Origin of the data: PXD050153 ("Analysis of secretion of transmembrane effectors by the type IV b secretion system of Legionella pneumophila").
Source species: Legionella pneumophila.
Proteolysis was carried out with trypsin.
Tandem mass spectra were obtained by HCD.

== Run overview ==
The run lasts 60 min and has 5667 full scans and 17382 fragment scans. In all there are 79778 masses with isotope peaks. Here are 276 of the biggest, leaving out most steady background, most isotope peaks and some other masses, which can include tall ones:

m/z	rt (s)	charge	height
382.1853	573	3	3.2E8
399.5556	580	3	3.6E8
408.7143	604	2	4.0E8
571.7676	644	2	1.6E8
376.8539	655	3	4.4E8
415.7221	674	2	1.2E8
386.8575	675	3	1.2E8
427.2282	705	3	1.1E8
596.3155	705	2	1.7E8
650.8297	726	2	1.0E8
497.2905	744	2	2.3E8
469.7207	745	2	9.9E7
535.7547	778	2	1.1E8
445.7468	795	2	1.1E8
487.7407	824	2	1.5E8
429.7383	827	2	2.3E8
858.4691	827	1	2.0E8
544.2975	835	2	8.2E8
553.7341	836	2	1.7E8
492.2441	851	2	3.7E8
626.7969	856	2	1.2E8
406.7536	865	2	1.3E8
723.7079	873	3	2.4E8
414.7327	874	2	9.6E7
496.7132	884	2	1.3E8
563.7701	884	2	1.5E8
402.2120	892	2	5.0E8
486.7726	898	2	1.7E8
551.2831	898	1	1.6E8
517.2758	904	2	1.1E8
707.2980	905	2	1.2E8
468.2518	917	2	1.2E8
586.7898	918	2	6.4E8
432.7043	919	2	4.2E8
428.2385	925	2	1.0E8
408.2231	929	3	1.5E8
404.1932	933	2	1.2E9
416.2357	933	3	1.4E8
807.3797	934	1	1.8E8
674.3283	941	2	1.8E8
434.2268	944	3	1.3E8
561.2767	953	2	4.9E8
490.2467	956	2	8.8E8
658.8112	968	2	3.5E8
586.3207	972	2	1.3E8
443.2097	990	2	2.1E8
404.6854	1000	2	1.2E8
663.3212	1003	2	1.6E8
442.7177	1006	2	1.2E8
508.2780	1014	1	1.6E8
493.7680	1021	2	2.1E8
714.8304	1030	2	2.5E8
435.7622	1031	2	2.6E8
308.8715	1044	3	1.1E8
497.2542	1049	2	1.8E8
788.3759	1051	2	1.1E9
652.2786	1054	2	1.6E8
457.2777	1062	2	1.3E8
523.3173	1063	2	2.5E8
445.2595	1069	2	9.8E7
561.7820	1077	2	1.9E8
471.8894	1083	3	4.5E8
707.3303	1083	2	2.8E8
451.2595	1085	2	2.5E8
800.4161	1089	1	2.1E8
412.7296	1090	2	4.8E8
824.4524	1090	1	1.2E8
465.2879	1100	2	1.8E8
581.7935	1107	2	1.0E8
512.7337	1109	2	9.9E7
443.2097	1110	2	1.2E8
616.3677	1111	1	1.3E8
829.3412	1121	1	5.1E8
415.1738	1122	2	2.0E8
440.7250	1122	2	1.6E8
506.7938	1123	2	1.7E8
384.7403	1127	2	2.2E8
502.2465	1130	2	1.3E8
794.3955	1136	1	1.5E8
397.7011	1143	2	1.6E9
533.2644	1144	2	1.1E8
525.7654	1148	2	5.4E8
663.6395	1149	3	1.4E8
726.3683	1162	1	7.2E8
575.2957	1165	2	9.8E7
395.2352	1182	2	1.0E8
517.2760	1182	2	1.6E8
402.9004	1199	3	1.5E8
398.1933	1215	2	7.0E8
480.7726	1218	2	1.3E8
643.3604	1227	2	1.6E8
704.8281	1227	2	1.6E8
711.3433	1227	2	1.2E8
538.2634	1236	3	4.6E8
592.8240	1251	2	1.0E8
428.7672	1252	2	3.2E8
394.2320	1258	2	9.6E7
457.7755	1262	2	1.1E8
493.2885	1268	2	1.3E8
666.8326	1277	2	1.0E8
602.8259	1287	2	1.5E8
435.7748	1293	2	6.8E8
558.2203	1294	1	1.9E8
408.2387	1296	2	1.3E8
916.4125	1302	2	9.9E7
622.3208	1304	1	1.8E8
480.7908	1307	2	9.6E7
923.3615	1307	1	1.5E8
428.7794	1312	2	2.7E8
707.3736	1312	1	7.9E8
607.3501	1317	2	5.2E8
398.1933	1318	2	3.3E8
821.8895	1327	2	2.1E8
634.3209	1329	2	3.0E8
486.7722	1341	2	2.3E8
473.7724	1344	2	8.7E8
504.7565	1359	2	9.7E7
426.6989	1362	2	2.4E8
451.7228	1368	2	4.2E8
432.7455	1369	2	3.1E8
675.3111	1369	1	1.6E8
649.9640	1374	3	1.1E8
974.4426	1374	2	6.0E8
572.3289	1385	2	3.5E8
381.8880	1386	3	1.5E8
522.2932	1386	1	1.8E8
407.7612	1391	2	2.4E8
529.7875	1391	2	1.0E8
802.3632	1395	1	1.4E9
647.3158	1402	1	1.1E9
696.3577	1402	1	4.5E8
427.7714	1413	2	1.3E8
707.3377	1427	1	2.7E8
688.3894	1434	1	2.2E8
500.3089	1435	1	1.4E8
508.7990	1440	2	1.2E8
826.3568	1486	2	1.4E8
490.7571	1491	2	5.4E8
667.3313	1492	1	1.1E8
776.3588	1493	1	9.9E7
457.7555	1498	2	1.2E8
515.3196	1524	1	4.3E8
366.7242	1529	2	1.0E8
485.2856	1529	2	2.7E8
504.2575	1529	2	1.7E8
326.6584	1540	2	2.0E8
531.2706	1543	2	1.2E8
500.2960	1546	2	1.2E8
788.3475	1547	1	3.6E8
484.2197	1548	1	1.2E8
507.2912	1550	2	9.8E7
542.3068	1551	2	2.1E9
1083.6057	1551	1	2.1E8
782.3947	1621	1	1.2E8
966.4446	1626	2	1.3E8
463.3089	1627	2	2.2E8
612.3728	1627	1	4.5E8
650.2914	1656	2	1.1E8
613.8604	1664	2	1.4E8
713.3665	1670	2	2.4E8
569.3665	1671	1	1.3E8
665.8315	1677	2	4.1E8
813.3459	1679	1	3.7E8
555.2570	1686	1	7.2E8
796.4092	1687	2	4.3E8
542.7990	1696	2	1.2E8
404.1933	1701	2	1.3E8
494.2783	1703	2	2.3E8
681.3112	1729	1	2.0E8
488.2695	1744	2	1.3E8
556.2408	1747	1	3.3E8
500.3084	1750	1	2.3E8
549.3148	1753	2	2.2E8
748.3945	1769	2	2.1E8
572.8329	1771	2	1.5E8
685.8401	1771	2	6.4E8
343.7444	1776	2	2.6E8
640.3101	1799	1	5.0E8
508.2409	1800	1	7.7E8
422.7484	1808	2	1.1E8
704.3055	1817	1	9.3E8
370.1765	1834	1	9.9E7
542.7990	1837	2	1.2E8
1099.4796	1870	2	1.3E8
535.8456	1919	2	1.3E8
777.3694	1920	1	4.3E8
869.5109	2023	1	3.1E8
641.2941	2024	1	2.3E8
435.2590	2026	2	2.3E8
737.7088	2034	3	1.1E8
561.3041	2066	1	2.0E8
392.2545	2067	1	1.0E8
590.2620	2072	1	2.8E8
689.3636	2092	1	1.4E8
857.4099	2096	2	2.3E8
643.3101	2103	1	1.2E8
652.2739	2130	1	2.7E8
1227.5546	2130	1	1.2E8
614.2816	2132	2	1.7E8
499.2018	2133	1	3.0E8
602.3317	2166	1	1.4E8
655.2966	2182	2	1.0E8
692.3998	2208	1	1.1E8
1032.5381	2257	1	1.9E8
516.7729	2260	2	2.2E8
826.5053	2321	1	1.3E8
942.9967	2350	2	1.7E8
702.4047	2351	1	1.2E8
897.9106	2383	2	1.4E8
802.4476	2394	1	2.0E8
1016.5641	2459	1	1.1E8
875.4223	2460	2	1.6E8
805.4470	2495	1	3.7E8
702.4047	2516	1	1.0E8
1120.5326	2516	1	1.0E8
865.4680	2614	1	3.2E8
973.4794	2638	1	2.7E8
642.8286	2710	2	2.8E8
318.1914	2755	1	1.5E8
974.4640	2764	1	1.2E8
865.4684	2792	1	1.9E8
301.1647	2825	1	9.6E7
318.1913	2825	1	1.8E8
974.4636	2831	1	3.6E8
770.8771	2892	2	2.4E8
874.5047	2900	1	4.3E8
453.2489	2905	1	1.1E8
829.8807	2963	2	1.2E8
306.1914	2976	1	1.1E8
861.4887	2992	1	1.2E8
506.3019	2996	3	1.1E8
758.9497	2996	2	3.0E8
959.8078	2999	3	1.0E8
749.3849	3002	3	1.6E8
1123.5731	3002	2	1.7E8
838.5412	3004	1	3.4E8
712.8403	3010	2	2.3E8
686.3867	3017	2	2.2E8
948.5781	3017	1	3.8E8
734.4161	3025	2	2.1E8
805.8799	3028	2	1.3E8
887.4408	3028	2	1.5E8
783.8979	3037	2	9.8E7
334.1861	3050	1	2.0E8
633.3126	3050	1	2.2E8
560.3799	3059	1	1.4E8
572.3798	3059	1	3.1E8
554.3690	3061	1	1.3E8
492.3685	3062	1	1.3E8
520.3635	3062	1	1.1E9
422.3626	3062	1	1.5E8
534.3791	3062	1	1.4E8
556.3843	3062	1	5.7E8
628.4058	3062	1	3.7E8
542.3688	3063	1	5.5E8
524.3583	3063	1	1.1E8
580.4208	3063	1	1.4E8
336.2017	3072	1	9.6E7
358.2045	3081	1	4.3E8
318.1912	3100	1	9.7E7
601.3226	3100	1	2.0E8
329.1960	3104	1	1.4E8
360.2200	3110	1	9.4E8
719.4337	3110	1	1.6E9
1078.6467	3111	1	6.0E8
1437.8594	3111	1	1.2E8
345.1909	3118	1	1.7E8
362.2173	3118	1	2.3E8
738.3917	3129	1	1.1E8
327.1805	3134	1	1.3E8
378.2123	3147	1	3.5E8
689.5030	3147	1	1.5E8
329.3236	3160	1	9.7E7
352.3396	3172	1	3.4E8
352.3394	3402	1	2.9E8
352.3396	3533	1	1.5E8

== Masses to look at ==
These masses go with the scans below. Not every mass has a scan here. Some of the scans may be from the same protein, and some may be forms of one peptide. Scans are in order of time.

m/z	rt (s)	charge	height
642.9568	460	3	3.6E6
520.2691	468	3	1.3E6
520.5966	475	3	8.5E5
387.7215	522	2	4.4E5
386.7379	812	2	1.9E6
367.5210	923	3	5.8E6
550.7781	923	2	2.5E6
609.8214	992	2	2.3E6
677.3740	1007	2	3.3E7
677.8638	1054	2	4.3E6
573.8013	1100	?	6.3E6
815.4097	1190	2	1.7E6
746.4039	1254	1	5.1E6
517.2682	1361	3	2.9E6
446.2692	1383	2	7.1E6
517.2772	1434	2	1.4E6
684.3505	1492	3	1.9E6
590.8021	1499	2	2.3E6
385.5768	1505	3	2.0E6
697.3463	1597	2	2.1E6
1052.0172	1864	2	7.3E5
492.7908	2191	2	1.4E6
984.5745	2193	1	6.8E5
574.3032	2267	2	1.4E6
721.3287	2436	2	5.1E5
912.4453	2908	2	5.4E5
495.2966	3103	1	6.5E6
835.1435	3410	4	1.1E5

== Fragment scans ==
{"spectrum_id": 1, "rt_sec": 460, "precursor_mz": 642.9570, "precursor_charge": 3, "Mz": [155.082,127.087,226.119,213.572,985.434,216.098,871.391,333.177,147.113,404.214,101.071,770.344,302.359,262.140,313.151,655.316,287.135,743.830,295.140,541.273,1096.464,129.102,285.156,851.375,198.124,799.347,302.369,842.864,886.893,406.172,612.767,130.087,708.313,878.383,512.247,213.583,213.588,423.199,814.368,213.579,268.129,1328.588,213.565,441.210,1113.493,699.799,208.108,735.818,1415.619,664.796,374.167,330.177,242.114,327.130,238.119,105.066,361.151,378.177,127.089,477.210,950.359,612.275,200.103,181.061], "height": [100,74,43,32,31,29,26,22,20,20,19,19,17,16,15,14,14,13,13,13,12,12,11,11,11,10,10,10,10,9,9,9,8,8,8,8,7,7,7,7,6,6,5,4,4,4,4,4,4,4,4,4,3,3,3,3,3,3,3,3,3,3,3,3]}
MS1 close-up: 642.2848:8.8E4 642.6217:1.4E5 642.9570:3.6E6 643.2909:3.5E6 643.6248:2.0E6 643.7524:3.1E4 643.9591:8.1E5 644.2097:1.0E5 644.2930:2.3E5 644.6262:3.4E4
Shortlist:
1. GPASQASSQQNTDNHAADK | almost certain, 99%
From: SPOR domain-containing protein (JBJ86_09655, A0AAN5T0Z7)
Fragment ions: 101.07 imm Q, 127.09 a2, 129.10 y1-H2O, 130.09 y1-NH3, 147.11 y1, 155.08 b2, 198.12 a3, 200.10 QA internal, 208.11 b3-H2O, 216.10 SQ internal, 226.12 b3, 262.14 y2, 285.16 a4, 287.14 ASQ internal, 295.14 b4-H2O, 313.15 b4, 333.18 y3, 374.17 SQAS internal, 404.21 y4, 423.20 b5-H2O, 441.21 b5, 512.25 b6, 541.27 y5, 612.28 y11-H2O 2+, 612.77 y11-NH3 2+, 655.32 y6, 664.80 y12 2+, 699.80 y13-NH3 2+, 708.31 y13 2+, 743.83 y14 2+, 770.34 y7, 799.35 y15-NH3 2+, 814.37 b9, 842.86 y16-NH3 2+, 851.38 y16 2+, 871.39 y8, 878.38 y17-NH3 2+, 886.89 y17 2+, 985.43 y9, 1096.46 y10-NH3, 1113.49 y10, 1328.59 y12, 1415.62 y13

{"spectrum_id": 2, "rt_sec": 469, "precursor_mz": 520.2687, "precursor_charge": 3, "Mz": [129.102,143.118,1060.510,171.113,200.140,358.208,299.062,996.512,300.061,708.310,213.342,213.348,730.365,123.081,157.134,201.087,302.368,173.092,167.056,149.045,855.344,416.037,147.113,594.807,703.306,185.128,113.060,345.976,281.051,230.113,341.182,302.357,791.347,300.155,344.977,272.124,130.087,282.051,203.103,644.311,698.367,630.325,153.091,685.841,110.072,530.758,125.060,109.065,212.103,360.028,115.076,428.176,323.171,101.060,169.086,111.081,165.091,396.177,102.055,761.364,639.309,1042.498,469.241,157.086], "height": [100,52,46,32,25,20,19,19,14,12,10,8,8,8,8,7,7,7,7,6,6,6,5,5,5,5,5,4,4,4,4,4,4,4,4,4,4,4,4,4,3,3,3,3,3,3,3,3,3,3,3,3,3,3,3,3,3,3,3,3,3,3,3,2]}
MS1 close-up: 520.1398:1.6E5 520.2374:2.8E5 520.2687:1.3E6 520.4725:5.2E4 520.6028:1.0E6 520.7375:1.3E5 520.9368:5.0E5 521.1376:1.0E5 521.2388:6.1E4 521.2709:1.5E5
Shortlist:
1. VAEAKPTTM(+15.99)QQPNK | almost certain, 99%
From: SPOR domain-containing protein (JBJ86_09655, A0AAN5T0Z7)
Fragment ions: 102.06 imm E, 129.10 y1-H2O, 130.09 y1-NH3, 143.12 a2, 147.11 y1, 171.11 b2, 272.12 AEA internal, 300.16 b3, 341.18 y3-NH3, 358.21 y3, 469.24 y4-NH3, 530.76 y9 2+, 594.81 y10 2+, 630.33 y11 2+, 685.84 y12-H2O 2+, 698.37 y13-CH4SO 2+, 703.31 PTTM(+15.99)QQ internal, 730.37 y13 2+, 761.36 y6, 996.51 y9-CH4SO, 1042.50 y9-H2O, 1060.51 y9

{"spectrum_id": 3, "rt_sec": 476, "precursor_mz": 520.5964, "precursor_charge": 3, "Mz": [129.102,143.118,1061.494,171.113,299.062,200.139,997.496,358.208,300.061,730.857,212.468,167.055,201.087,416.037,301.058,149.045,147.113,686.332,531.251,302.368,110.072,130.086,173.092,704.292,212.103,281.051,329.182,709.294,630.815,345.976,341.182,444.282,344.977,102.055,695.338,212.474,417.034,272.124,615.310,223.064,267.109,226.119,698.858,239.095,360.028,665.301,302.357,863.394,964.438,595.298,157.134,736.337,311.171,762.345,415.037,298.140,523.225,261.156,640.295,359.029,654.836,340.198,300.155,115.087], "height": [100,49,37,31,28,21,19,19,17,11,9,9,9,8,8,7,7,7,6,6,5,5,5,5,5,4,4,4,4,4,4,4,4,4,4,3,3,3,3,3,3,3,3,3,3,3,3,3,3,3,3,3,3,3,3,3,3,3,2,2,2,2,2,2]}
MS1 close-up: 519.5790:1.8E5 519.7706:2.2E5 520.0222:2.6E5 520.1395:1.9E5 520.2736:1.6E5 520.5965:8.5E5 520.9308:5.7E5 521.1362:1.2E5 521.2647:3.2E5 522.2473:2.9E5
Relative to scan 2, the neutral mass is about 0.98 Da heavier. The peaks in common include scan 2's b2, b3, y1 and y3. Moved by the same mass, divided by the ion's charge: that scan's y6 to 762.35, y9 to 1061.49, y9 2+ to 531.25, y10 2+ to 595.30, y11 2+ to 630.82.
Shortlist:
1. VAEAKPTTM(+15.99)Q(+0.98)QPNK | about even, 55%
2. VAEAKPTTM(+15.99)QQ(+0.98)PNK | about even, 45%
The doubt is over which residue is modified.
From: SPOR domain-containing protein (JBJ86_09655, A0AAN5T0Z7)
Fragment ions, taking the likeliest candidate: 102.06 imm E, 129.10 y1-H2O, 130.09 y1-NH3, 143.12 a2, 147.11 y1, 171.11 b2, 261.16 y2, 272.12 AEA internal, 300.16 b3, 311.17 EAK-H2O internal, 329.18 EAK internal, 340.20 y3-H2O, 341.18 y3-NH3, 358.21 y3, 531.25 y9 2+, 595.30 y10 2+, 615.31 y5, 630.82 y11 2+, 686.33 y12-H2O 2+, 695.34 y12 2+, 698.86 y13-CH4SO 2+, 704.29 PTTM(+15.99)Q(+0.98)Q internal, 730.86 y13 2+, 762.35 y6, 863.39 y7, 964.44 y8, 997.50 y9-CH4SO, 1061.49 y9

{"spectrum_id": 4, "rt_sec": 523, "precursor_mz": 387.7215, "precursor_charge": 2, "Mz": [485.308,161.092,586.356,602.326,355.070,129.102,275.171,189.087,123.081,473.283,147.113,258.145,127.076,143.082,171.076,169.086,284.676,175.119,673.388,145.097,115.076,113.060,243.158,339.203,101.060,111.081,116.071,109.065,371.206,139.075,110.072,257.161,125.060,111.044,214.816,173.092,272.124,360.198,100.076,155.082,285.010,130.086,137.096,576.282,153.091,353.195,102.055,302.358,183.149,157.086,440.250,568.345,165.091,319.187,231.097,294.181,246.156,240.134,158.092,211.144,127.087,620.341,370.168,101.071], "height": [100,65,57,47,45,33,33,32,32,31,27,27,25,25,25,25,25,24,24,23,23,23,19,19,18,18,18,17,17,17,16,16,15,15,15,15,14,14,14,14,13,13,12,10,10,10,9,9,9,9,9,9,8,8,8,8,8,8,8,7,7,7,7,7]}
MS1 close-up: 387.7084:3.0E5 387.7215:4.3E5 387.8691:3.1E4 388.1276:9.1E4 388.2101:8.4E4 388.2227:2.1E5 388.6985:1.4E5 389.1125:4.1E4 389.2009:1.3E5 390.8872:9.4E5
Shortlist:
1. TSTPIQK | highly likely, 90%
From: SPOR domain-containing protein (JBJ86_09655, A0AAN5T0Z7)
Fragment ions: 101.07 imm Q, 129.10 y1-H2O, 130.09 y1-NH3, 147.11 y1, 161.09 a2, 171.08 b2-H2O, 189.09 b2, 243.16 y4 2+, 257.16 y2-H2O, 258.15 y2-NH3, 272.12 b3-H2O, 275.17 y2, 284.68 y5-H2O 2+, 339.20 PIQ internal, 440.25 TPIQ internal, 485.31 y4, 568.35 y5-H2O, 586.36 y5, 673.39 y6

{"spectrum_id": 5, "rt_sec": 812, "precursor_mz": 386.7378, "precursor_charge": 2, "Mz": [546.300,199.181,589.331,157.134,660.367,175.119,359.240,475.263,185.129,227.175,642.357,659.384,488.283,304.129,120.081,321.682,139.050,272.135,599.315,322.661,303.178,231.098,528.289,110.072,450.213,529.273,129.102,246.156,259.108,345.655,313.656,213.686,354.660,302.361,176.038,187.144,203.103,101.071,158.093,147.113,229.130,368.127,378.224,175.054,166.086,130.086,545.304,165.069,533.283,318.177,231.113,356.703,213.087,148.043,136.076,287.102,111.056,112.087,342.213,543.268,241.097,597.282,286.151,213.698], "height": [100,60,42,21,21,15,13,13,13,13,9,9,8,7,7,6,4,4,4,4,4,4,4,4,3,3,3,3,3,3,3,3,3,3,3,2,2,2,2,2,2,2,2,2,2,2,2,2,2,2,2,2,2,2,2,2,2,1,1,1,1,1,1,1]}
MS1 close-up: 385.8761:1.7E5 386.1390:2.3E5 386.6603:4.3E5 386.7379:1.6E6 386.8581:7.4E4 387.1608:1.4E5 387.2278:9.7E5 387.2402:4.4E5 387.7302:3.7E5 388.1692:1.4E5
Shortlist:
1. LIASVNR | more likely than not, 75%
2. anything else | less likely, 25%
From: histidine kinase (qseC, A0A129BKN8), if the peptide is right
Fragment ions: 112.09 imm R-NH3, 157.13 IA-CO internal, 158.09 y1-NH3, 175.12 y1, 185.13 IA internal, 199.18 a2, 227.18 b2, 229.13 y4-H2O 2+, 272.14 y2-NH3, 321.68 y6-NH3 2+, 378.22 precursor-NH3 2+, 475.26 y4, 528.29 y5-H2O, 529.27 y5-NH3, 546.30 y5, 642.36 y6-NH3, 659.38 y6

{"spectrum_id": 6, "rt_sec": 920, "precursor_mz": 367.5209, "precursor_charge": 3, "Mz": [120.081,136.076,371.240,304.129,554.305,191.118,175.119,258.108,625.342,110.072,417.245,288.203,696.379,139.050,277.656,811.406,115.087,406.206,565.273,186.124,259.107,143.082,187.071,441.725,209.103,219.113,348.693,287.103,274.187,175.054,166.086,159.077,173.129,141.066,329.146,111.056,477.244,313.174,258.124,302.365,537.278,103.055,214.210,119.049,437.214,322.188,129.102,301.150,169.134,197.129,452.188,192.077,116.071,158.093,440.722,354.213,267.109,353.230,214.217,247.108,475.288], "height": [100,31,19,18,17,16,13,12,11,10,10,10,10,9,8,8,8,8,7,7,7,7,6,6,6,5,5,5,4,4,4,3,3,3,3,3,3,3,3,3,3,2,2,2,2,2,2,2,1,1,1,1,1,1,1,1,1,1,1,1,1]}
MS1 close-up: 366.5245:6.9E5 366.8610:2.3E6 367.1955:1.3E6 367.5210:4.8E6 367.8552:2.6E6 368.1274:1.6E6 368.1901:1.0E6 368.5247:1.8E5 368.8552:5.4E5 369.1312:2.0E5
Shortlist:
1. FAADAAHELR | almost certain, 99%
From: histidine kinase (qseC, A0A129BKN8)
Fragment ions: 110.07 imm H, 115.09 AA-CO internal, 120.08 imm F, 143.08 AA internal, 158.09 y1-NH3, 159.08 AD-CO internal, 175.12 y1, 187.07 AD internal, 191.12 a2, 209.10 AH internal, 219.11 b2, 258.11 AAD internal, 267.11 HE internal, 277.66 y4 2+, 288.20 y2, 313.17 y5 2+, 329.15 AADA internal, 348.69 y6 2+, 406.21 y7 2+, 417.25 y3, 441.73 y8 2+, 477.24 y9 2+, 537.28 y4-NH3, 554.31 y4, 625.34 y5, 696.38 y6, 811.41 y7

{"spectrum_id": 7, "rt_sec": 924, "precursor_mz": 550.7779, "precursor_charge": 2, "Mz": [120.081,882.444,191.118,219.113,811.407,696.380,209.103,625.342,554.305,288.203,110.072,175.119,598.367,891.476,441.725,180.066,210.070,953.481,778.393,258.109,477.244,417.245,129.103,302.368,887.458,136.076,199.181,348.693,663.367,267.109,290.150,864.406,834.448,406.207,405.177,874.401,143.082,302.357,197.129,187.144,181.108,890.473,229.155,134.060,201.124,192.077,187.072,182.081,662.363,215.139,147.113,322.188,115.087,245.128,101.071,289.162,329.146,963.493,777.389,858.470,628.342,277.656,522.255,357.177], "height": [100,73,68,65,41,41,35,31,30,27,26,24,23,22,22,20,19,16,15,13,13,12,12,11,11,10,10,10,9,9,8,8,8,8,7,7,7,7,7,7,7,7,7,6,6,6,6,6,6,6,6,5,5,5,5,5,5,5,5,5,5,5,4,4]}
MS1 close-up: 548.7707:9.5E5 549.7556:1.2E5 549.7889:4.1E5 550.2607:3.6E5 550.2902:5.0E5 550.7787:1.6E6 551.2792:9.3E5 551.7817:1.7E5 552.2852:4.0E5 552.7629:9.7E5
The same neutral mass as scan 6, in a different charge state and at about the same time. The peaks in common include that scan's y4, y5, y6, y6 2+, y7, y7 2+, y8 2+ and y9 2+.
Shortlist:
1. FAADAAHELR | almost certain, 99%
From: histidine kinase (qseC, A0A129BKN8)
Fragment ions: 110.07 imm H, 115.09 AA-CO internal, 120.08 imm F, 143.08 AA internal, 175.12 y1, 181.11 AH-CO internal, 187.07 AD internal, 191.12 a2, 209.10 AH internal, 219.11 b2, 258.11 AAD internal, 267.11 HE internal, 288.20 y2, 290.15 b3, 329.15 AADA internal, 348.69 y6 2+, 405.18 b4, 406.21 y7 2+, 417.25 y3, 441.73 y8 2+, 477.24 y9 2+, 554.31 y4, 625.34 y5, 696.38 y6, 811.41 y7, 882.44 y8, 953.48 y9

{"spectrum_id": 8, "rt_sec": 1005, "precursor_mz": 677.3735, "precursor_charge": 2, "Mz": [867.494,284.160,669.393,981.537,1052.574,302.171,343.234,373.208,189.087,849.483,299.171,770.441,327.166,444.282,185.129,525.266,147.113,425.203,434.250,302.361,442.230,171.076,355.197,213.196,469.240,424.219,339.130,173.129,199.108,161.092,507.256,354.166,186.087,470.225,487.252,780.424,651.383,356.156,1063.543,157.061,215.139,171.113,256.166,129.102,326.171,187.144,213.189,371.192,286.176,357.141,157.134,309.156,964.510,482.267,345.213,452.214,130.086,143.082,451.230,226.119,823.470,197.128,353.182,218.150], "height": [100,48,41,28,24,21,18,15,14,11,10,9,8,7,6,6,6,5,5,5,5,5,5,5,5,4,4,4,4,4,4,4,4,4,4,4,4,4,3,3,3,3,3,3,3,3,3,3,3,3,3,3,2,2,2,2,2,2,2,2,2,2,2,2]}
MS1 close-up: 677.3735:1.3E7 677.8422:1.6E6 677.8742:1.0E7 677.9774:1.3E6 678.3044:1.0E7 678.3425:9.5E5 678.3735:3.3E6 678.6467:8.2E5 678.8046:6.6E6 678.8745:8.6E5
Shortlist:
1. STIANPTPQTPVK | almost certain, 99%
From: SPOR domain-containing protein (JBJ86_09655, A0AAN5T0Z7)
Fragment ions: 129.10 y1-H2O, 130.09 y1-NH3, 147.11 y1, 157.13 IA-CO internal, 161.09 a2, 171.08 b2-H2O, 171.11 PT-CO internal, 185.13 IA internal, 186.09 AN internal, 187.14 TI-CO internal, 189.09 b2, 197.13 PV internal, 199.11 PT internal, 215.14 TI internal, 226.12 PQ internal, 284.16 b3-H2O, 286.18 TIA internal, 299.17 IAN internal, 302.17 b3, 309.16 TPQ-H2O internal, 327.17 TPQ internal, 343.23 y3, 345.21 a4, 355.20 b4-H2O, 373.21 b4, 424.22 PTPQ internal, 434.25 y8 2+, 444.28 y4, 469.24 b5-H2O, 470.23 b5-NH3, 482.27 y9-H2O 2+, 487.25 b5, 525.27 PTPQT internal, 651.38 y6-H2O, 669.39 y6, 770.44 y7, 849.48 y8-H2O, 867.49 y8, 964.51 y9-NH3, 981.54 y9, 1052.57 y10

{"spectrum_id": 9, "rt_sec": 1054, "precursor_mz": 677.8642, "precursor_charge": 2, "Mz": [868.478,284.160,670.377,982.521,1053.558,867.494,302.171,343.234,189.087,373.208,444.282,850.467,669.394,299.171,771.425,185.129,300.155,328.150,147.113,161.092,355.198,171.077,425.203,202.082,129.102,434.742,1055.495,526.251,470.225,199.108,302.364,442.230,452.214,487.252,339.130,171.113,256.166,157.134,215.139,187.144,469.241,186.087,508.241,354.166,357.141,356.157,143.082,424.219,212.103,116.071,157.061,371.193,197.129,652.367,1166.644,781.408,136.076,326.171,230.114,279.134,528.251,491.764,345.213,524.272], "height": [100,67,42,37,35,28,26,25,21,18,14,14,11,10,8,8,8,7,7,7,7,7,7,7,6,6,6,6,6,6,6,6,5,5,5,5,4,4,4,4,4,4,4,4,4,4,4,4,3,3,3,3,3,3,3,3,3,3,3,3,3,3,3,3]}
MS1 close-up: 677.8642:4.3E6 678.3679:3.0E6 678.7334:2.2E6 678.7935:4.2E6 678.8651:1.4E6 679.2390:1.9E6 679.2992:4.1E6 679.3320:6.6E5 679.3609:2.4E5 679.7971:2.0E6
Relative to scan 8, this peptide measures about 0.98 Da heavier. Recurring here: that scan's b2, b3, b4, b5, y1, y3 and y4. Shifted by that mass, divided by the ion's charge: that scan's y6 to 670.38, y7 to 771.43, y8 to 868.48, y8 2+ to 434.74, y9 to 982.52.
Shortlist:
1. STIANPTPQ(+0.98)TPVK | almost certain, 98%
From: SPOR domain-containing protein (JBJ86_09655, A0AAN5T0Z7)
Fragment ions: 129.10 y1-H2O, 147.11 y1, 157.13 IA-CO internal, 161.09 a2, 171.08 b2-H2O, 171.11 PT-CO internal, 185.13 IA internal, 186.09 AN internal, 187.14 TI-CO internal, 189.09 b2, 197.13 PV internal, 199.11 PT internal, 212.10 NP internal, 215.14 TI internal, 284.16 b3-H2O, 299.17 IAN internal, 302.17 b3, 328.15 TPQ(+0.98) internal, 343.23 y3, 345.21 a4, 355.20 b4-H2O, 373.21 b4, 425.20 PTPQ(+0.98) internal, 434.74 y8 2+, 444.28 y4, 469.24 b5-H2O, 470.23 b5-NH3, 487.25 b5, 491.76 y9 2+, 524.27 PQ(+0.98)TPV internal, 526.25 PTPQ(+0.98)T internal, 652.37 y6-H2O, 670.38 y6, 771.43 y7, 850.47 y8-H2O, 868.48 y8, 982.52 y9, 1053.56 y10, 1166.64 y11

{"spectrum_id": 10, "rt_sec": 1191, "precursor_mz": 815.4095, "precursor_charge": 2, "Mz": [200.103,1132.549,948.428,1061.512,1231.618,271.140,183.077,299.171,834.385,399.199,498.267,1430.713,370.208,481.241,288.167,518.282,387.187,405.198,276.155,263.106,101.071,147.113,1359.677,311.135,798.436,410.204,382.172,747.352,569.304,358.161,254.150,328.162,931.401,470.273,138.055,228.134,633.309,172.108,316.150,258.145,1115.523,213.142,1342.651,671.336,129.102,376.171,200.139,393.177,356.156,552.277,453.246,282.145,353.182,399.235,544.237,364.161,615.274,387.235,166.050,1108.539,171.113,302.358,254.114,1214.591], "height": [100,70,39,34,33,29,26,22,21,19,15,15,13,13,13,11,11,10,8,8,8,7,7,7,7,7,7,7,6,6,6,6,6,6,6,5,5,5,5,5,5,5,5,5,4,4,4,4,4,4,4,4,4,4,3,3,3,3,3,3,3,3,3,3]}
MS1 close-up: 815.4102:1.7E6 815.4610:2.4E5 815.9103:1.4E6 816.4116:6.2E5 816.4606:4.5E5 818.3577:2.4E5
Shortlist:
1. AQAQVALNSNDIEEK | almost certain, 99%
From: histidine kinase (qseC, A0A129BKN8)
Fragment ions: 101.07 imm Q, 129.10 y1-H2O, 147.11 y1, 171.11 VA internal, 172.11 a2, 183.08 b2-NH3, 200.10 b2, 200.14 QV-CO internal, 228.13 QV internal, 254.11 b3-NH3, 258.15 y2-H2O, 271.14 b3, 276.16 y2, 299.17 AQV internal, 328.16 QAQ internal, 358.16 DIE internal, 370.21 AQVA internal, 382.17 b4-NH3, 387.19 y3-H2O, 399.20 b4, 405.20 y3, 470.27 a5, 481.24 b5-NH3, 498.27 b5, 518.28 y4, 552.28 b6-NH3, 569.30 b6, 633.31 y5, 671.34 y12-H2O 2+, 747.35 y6, 834.39 y7, 931.40 y8-NH3, 948.43 y8, 1061.51 y9, 1115.52 y10-NH3, 1132.55 y10, 1214.59 y11-NH3, 1231.62 y11, 1342.65 y12-NH3, 1359.68 y12, 1430.71 y13

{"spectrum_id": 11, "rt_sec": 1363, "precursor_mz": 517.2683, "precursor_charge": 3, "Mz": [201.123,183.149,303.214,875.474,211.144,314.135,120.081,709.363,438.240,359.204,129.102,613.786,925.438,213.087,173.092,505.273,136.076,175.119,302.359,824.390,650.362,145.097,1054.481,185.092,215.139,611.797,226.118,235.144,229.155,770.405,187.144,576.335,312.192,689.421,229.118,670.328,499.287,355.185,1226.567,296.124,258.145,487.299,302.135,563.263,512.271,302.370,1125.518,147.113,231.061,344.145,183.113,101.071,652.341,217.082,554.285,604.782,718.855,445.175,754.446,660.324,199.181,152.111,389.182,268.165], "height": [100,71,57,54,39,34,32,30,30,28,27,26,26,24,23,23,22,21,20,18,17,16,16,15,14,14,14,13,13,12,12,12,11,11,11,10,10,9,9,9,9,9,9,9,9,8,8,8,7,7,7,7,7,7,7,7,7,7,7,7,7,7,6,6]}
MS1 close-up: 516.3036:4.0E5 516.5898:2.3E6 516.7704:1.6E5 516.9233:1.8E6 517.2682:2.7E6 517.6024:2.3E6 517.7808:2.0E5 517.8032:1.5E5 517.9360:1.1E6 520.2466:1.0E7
Shortlist:
1. IPLTAETDGFSDKR | almost certain, 99%
From: histidine kinase (qseC, A0A129BKN8)
Fragment ions: 120.08 imm F, 152.11 y2 2+, 175.12 y1, 183.15 a2, 211.14 b2, 302.14 TAE internal, 303.21 y2, 312.19 PLT internal, 355.19 y6 2+, 505.27 y4, 512.27 PLTAE internal, 563.26 y10 2+, 604.78 y11-H2O 2+, 613.79 y11 2+, 652.34 y5, 670.33 y12 2+, 709.36 y6, 718.86 y13 2+, 824.39 y7, 925.44 y8, 1054.48 y9, 1125.52 y10, 1226.57 y11
Another precursor seems to contribute: DLPDTMPQYKPSR (3+, m/z 516.59): 229.12 b2, 359.20 y3, 487.30 y4, 650.36 y5, 875.47 y7

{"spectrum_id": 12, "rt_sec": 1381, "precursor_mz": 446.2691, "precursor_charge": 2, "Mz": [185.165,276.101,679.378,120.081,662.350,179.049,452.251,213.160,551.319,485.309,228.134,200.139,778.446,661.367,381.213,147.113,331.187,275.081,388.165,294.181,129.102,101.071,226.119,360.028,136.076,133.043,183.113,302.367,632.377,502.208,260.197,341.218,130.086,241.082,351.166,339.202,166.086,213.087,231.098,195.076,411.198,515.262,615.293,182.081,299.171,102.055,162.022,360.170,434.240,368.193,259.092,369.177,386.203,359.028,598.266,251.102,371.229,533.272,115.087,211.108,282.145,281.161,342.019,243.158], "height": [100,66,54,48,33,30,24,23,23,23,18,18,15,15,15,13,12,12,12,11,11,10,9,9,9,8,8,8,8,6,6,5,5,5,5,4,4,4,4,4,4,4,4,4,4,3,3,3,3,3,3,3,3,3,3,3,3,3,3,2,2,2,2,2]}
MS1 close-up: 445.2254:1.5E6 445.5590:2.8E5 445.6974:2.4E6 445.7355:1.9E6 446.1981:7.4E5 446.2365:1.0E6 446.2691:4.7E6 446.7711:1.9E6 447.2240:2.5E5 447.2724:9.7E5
Shortlist:
1. LVQVASFK | almost certain, 99%
From: SPOR domain-containing protein (JBJ86_09655, A0AAN5T0Z7)
Fragment ions: 101.07 imm Q, 120.08 imm F, 129.10 y1-H2O, 130.09 y1-NH3, 147.11 y1, 185.17 a2, 200.14 VQ-CO internal, 213.16 b2, 228.13 VQ internal, 294.18 y2, 299.17 QVA internal, 331.19 y6-H2O 2+, 341.22 b3, 381.21 y3, 386.20 QVAS internal, 434.24 y4-H2O, 452.25 y4, 551.32 y5, 661.37 y6-H2O, 662.35 y6-NH3, 679.38 y6, 778.45 y7

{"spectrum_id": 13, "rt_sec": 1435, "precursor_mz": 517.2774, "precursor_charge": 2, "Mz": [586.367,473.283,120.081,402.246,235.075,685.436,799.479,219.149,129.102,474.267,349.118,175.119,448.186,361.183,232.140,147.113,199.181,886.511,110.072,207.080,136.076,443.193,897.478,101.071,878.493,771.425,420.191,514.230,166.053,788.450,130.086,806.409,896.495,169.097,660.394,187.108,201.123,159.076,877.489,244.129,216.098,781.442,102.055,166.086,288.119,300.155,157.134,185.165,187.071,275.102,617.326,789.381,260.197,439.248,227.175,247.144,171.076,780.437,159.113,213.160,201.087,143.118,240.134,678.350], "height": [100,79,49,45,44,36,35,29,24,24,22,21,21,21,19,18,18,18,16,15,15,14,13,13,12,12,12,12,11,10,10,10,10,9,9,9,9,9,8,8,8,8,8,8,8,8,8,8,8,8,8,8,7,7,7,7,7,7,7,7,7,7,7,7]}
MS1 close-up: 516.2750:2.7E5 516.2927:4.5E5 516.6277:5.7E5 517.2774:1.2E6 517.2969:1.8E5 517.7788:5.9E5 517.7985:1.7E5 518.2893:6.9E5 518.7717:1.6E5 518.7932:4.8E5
Shortlist:
1. M(+15.99)SNVLAGIGR | almost certain, 99%
From: GDP-perosamine synthase (C3928_04500, A0A2S6F1J1)
Fragment ions: 171.08 b2-CH4SO, 175.12 y1, 185.17 VL-CO internal, 207.08 a2, 213.16 VL internal, 232.14 y2, 235.08 b2, 349.12 b3, 402.25 y4, 420.19 a4, 448.19 b4, 473.28 y5, 586.37 y6, 685.44 y7, 799.48 y8, 886.51 y9

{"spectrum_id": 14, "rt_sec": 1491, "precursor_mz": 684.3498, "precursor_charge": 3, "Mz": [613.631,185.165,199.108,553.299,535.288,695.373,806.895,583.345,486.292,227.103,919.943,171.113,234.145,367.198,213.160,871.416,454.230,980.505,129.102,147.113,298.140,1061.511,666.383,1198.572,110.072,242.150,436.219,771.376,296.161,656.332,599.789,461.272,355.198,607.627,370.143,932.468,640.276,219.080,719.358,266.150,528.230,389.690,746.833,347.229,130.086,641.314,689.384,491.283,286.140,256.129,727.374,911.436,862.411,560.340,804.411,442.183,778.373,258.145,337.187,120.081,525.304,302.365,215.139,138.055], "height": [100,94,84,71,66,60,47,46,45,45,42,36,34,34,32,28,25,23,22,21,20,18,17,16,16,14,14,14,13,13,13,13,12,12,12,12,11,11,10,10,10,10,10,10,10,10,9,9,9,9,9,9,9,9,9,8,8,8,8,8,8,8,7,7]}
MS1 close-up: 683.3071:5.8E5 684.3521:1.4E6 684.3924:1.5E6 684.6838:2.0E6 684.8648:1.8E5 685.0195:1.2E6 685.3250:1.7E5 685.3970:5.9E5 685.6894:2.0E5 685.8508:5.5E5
Shortlist:
1. LVPEATELHEQDEVNLSK | almost certain, 99%
From: histidine kinase (qseC, A0A129BKN8)
Fragment ions: 110.07 imm H, 129.10 y1-H2O, 130.09 y1-NH3, 147.11 y1, 185.17 a2, 213.16 b2, 234.15 y2, 298.14 PEA internal, 347.23 y3, 461.27 y4, 528.23 PEATE internal, 560.34 y5, 599.79 y10 2+, 613.63 y16 3+, 641.31 PEATEL internal, 656.33 y11 2+, 689.38 y6, 771.38 y13 2+, 804.41 y7, 806.90 y14 2+, 862.41 y15-H2O 2+, 871.42 y15 2+, 911.44 y16-NH3 2+, 919.94 y16 2+, 932.47 y8, 1061.51 y9, 1198.57 y10

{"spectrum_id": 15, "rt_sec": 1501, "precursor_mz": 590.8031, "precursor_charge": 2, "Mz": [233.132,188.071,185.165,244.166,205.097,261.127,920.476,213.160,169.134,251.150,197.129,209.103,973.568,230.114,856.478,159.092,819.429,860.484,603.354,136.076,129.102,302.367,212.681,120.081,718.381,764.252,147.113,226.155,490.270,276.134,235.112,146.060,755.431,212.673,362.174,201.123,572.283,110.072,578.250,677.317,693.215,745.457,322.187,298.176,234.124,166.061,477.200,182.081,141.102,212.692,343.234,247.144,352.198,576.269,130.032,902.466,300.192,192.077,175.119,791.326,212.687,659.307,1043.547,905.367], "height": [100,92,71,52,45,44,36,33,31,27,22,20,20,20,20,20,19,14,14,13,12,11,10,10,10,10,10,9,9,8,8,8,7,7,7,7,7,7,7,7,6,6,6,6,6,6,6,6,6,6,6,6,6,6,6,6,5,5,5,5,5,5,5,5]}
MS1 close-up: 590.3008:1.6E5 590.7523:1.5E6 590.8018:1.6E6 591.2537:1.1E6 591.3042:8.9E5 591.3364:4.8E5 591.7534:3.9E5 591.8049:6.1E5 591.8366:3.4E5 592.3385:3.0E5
Shortlist:
1. M(+15.99)LTTDIM(+15.99)VPK | almost certain, 99%
From: Probable lipid II flippase MurJ (murJ_2, A0A2S6F307)
Fragment ions: 129.10 y1-H2O, 147.11 y1, 197.13 b2-CH4SO, 226.16 y2-H2O, 233.13 a2, 244.17 y2, 261.13 b2, 298.18 b3-CH4SO, 343.23 y3, 362.17 b3, 477.20 TDIM(+15.99) internal, 490.27 y4, 578.25 b5, 603.35 y5, 718.38 y6, 755.43 y7-CH4SO, 819.43 y7, 856.48 y8-CH4SO, 902.47 y8-H2O, 920.48 y8

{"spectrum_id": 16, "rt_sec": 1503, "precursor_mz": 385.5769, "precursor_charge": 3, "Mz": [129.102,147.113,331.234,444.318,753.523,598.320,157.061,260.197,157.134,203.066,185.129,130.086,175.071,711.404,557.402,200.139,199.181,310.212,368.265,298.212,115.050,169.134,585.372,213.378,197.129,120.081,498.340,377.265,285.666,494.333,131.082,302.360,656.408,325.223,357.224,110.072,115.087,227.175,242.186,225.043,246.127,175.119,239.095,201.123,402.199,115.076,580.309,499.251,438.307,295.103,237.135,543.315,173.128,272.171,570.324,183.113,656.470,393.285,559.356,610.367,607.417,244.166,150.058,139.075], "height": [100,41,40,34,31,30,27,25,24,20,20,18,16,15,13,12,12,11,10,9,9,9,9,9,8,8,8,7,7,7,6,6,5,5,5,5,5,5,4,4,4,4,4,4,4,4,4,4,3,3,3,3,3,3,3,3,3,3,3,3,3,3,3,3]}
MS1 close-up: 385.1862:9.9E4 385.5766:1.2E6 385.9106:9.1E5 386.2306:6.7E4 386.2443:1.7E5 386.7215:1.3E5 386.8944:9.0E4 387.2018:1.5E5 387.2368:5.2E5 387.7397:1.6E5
Shortlist: unknown

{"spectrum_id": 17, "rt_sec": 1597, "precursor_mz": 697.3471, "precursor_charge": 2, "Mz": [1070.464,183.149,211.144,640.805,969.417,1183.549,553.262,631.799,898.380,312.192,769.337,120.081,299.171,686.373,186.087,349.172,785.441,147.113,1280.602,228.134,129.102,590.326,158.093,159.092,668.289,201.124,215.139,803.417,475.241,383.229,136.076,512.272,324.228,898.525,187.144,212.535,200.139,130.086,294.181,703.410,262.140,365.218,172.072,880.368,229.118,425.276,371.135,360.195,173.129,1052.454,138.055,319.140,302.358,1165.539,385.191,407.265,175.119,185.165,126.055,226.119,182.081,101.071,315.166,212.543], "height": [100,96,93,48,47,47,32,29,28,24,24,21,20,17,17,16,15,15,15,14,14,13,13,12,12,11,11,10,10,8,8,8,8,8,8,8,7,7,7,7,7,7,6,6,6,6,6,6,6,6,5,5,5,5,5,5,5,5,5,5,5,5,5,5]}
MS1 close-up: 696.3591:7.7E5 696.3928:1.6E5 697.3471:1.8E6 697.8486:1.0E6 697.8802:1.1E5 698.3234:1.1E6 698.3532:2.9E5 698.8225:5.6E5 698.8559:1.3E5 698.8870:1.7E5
Against scan 11, the neutral mass is about 156.10 Da lighter. The peaks in common include that scan's b2. Shifted by that mass: that scan's y2 to 147.11 (y1 here), y4 to 349.17 (y3 here), y6 to 553.26 (y5 here), y7 to 668.29 (y6 here), y8 to 769.34 (y7 here).
Shortlist:
1. IPLTAETDGFSDK | almost certain, 99%
From: histidine kinase (qseC, A0A129BKN8)
Fragment ions: 120.08 imm F, 129.10 y1-H2O, 130.09 y1-NH3, 147.11 y1, 183.15 a2, 187.14 LT-CO internal, 211.14 b2, 215.14 LT internal, 262.14 y2, 294.18 PLT-H2O internal, 312.19 PLT internal, 324.23 b3, 349.17 y3, 383.23 PLTA internal, 407.27 b4-H2O, 425.28 b4, 512.27 PLTAE internal, 553.26 y5, 631.80 y12-H2O 2+, 640.81 y12 2+, 668.29 y6, 769.34 y7, 880.37 y8-H2O, 898.38 y8, 969.42 y9, 1052.45 y10-H2O, 1070.46 y10, 1165.54 y11-H2O, 1183.55 y11, 1280.60 y12

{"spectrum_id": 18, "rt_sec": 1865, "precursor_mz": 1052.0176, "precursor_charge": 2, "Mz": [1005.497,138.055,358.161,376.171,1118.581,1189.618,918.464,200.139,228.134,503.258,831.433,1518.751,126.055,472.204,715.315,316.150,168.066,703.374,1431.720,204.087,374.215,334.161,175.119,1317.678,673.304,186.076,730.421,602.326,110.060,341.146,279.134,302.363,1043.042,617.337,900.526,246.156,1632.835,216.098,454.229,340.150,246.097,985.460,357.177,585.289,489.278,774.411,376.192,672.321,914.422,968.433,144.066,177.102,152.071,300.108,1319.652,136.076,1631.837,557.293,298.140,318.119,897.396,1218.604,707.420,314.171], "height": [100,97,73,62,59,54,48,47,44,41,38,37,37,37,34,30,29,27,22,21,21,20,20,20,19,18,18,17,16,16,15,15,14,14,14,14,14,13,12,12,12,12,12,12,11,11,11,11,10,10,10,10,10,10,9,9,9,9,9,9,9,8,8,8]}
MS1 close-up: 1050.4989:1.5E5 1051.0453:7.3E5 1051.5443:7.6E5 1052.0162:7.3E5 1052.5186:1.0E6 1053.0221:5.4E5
Shortlist:
1. NIEDLSNQALSSGATVEQAR | almost certain, 99%
From: Elongation factor Ts (tsf, Q5ZUS9)
Fragment ions: 175.12 y1, 200.14 a2, 216.10 SGA internal, 228.13 b2, 246.16 y2, 298.14 DLS-H2O internal, 316.15 DLS internal, 340.15 b3-NH3, 357.18 b3, 358.16 IED internal, 374.22 y3, 472.20 b4, 503.26 y4, 557.29 a5, 585.29 b5, 602.33 y5, 672.32 b6, 703.37 y6, 774.41 y7, 831.43 y8, 897.40 b8-NH3, 914.42 b8, 918.46 y9, 968.43 b9-NH3, 985.46 b9, 1005.50 y10, 1118.58 y11, 1189.62 y12, 1317.68 y13, 1431.72 y14, 1518.75 y15, 1631.84 y16, 1632.84 y16 13C

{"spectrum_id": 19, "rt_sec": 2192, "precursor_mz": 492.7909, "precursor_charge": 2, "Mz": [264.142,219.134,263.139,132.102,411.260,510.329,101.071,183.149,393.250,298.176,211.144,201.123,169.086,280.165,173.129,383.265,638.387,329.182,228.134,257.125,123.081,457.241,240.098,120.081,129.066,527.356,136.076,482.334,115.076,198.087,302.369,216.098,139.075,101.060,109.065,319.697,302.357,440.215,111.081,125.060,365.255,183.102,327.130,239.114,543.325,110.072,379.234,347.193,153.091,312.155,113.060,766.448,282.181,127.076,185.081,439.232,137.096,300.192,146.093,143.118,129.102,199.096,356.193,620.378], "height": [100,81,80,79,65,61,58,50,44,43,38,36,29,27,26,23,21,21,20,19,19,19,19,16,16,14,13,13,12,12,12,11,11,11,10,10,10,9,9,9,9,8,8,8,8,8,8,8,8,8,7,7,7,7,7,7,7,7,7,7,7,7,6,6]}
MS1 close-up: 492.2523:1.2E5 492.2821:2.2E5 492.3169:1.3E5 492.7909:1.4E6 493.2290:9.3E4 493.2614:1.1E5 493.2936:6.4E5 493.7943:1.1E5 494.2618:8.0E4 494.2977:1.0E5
Shortlist:
1. ISPVIQEAK | highly likely, 85%
2. anything else | less likely, 15%
From: Carbonic anhydrase (JBJ86_10480, A0AAN5PGS7)
Fragment ions: 101.07 imm Q, 129.10 y1-H2O, 173.13 a2, 201.12 b2, 280.17 b3-H2O, 298.18 b3, 329.18 y3-H2O, 347.19 y3, 379.23 b4-H2O, 457.24 y4-H2O, 482.33 a5, 510.33 b5, 620.38 b6-H2O, 638.39 b6, 766.45 y7-H2O

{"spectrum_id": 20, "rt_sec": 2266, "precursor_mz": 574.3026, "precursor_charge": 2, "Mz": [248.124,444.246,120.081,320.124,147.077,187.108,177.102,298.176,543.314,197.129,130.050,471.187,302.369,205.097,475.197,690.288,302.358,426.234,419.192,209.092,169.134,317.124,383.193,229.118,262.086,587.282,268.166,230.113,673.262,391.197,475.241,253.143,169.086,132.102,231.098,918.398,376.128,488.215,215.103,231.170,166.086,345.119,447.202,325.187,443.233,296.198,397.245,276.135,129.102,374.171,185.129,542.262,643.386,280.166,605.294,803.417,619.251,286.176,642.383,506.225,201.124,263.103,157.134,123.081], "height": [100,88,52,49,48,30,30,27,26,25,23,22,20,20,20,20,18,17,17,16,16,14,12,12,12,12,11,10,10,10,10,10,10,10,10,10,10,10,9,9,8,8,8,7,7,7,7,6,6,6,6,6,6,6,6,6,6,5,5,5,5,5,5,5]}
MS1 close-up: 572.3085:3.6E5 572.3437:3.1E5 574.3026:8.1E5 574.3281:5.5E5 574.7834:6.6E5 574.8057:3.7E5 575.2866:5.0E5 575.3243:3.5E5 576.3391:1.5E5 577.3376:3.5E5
Shortlist:
1. GFDVSVVPVTQ | almost certain, 99%
From: SPOR domain-containing protein (JBJ86_09655, A0AAN5T0Z7)
Fragment ions: 120.08 imm F, 130.05 y1-NH3, 147.08 y1, 169.13 VP-CO internal, 177.10 a2, 187.11 VS internal, 197.13 VP internal, 201.12 VT internal, 205.10 b2, 215.10 DV internal, 230.11 y2-H2O, 231.10 y2-NH3, 248.12 y2, 263.10 FD internal, 268.17 VSV-H2O internal, 280.17 PVT-H2O internal, 286.18 VSV internal, 296.20 VVP internal, 298.18 PVT internal, 320.12 b3, 391.20 a4, 397.25 VPVT internal, 419.19 b4, 426.23 y4-H2O, 444.25 y4, 488.22 b5-H2O, 506.23 b5, 543.31 y5, 587.28 b6-H2O, 605.29 b6, 642.38 y6

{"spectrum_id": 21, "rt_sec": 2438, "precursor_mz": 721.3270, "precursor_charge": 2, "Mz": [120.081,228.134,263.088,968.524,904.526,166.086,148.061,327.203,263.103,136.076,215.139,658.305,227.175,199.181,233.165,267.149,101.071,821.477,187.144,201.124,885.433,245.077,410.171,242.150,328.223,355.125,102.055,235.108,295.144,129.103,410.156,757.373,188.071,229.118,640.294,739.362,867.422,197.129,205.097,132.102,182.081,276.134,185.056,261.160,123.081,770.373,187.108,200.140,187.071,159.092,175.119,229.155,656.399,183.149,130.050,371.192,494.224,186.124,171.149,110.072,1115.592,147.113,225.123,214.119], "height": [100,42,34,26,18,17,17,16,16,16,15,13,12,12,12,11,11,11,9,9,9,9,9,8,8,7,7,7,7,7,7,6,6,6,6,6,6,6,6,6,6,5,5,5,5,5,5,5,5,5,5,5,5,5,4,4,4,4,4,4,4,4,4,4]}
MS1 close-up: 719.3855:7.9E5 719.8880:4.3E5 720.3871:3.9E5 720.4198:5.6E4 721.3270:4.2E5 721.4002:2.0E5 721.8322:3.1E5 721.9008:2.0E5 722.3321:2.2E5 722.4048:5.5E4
Shortlist:
1. QLETGEVQFFDE | almost certain, 99%
From: Carbonic anhydrase (JBJ86_10480, A0AAN5PGS7)
Fragment ions: 101.07 a1, 102.06 imm E, 120.08 imm F, 130.05 y1-H2O, 148.06 y1, 225.12 b2-NH3, 242.15 b2, 245.08 y2-H2O, 263.09 y2, 371.19 b3, 410.16 y3, 410.17 FFD internal, 640.29 b6-H2O, 658.31 b6, 739.36 b7-H2O, 757.37 b7, 867.42 b8-H2O, 885.43 b8

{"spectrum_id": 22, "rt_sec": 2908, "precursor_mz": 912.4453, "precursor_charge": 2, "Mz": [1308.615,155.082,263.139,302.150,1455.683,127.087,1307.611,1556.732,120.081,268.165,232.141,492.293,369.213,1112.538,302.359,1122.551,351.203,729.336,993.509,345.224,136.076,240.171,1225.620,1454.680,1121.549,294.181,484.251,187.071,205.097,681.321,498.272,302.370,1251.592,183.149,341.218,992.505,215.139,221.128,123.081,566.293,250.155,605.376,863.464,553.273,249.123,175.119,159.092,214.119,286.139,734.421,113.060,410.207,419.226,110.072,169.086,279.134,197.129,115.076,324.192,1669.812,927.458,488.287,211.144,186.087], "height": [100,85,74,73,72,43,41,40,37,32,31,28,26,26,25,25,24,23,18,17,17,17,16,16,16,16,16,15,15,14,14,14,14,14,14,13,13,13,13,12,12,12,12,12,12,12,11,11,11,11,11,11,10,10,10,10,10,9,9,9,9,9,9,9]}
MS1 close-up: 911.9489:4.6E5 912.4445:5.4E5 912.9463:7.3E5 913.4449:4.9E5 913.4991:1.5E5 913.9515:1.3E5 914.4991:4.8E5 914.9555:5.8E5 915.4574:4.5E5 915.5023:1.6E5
Shortlist: unassigned

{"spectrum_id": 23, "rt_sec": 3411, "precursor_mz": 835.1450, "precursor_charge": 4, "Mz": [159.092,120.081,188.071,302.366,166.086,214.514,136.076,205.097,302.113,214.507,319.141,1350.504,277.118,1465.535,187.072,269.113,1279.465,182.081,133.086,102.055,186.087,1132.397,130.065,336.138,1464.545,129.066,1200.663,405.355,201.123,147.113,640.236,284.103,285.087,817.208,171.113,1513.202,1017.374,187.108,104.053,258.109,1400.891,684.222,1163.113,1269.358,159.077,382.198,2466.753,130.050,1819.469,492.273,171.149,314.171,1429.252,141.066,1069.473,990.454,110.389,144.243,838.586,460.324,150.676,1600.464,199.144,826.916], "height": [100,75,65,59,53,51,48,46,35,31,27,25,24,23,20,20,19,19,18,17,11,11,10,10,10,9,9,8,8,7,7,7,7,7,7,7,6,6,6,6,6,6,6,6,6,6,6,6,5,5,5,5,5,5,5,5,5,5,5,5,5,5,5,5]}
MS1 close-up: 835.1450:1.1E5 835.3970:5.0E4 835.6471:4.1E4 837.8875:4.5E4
Shortlist: no confident match

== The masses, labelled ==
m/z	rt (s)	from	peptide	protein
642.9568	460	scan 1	GPASQASSQQNTDNHAADK	SPOR domain-containing protein (A0AAN5T0Z7)
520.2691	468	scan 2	VAEAKPTTM(+15.99)QQPNK	SPOR domain-containing protein (A0AAN5T0Z7)
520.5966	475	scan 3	VAEAKPTTM(+15.99)Q(+0.98)QPNK (site uncertain)	SPOR domain-containing protein (A0AAN5T0Z7)
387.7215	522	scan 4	TSTPIQK	SPOR domain-containing protein (A0AAN5T0Z7)
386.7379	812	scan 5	LIASVNR (uncertain)	qseC, if the peptide is right
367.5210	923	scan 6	FAADAAHELR	qseC
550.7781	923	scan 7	FAADAAHELR	qseC
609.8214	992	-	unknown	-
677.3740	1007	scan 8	STIANPTPQTPVK	SPOR domain-containing protein (A0AAN5T0Z7)
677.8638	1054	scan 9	STIANPTPQ(+0.98)TPVK	SPOR domain-containing protein (A0AAN5T0Z7)
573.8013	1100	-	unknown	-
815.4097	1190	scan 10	AQAQVALNSNDIEEK	qseC
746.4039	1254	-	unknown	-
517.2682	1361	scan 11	IPLTAETDGFSDKR	qseC
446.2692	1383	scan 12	LVQVASFK	SPOR domain-containing protein (A0AAN5T0Z7)
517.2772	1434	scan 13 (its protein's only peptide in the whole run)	M(+15.99)SNVLAGIGR	GDP-perosamine synthase (A0A2S6F1J1) (rests on one peptide)
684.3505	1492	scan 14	LVPEATELHEQDEVNLSK	qseC
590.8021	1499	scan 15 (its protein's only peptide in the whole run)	M(+15.99)LTTDIM(+15.99)VPK	Probable lipid II flippase MurJ (A0A2S6F307) (rests on one peptide)
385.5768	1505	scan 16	unknown	-
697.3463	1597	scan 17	IPLTAETDGFSDK	qseC
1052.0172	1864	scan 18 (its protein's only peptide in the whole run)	NIEDLSNQALSSGATVEQAR	tsf (rests on one peptide)
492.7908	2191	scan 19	ISPVIQEAK	Carbonic anhydrase (A0AAN5PGS7)
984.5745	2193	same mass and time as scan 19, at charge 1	ISPVIQEAK	Carbonic anhydrase (A0AAN5PGS7)
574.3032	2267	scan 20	GFDVSVVPVTQ	SPOR domain-containing protein (A0AAN5T0Z7)
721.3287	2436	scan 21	QLETGEVQFFDE	Carbonic anhydrase (A0AAN5PGS7)
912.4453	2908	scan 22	unknown	-
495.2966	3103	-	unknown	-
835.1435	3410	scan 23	unknown	-

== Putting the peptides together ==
- Scans 1, 2, 3, 4, 8, 9, 12 and 20: 6 peptides of SPOR domain-containing protein (JBJ86_09655, A0AAN5T0Z7). These scans cover residues 88-113, 128-154, 158-165 and 181-191 of its 232 residues.
- Scans 6, 7, 10, 11, 14 and 17: 5 peptides of histidine kinase (qseC, A0A129BKN8). These scans cover residues 120-133, 250-259, 267-281 and 308-325 of its 471 residues. Scan 5 may belong here too.
- Scans 19 and 21: 2 peptides of Carbonic anhydrase (JBJ86_10480, A0AAN5PGS7). These scans cover residues 136-144 and 197-208 of its 208 residues.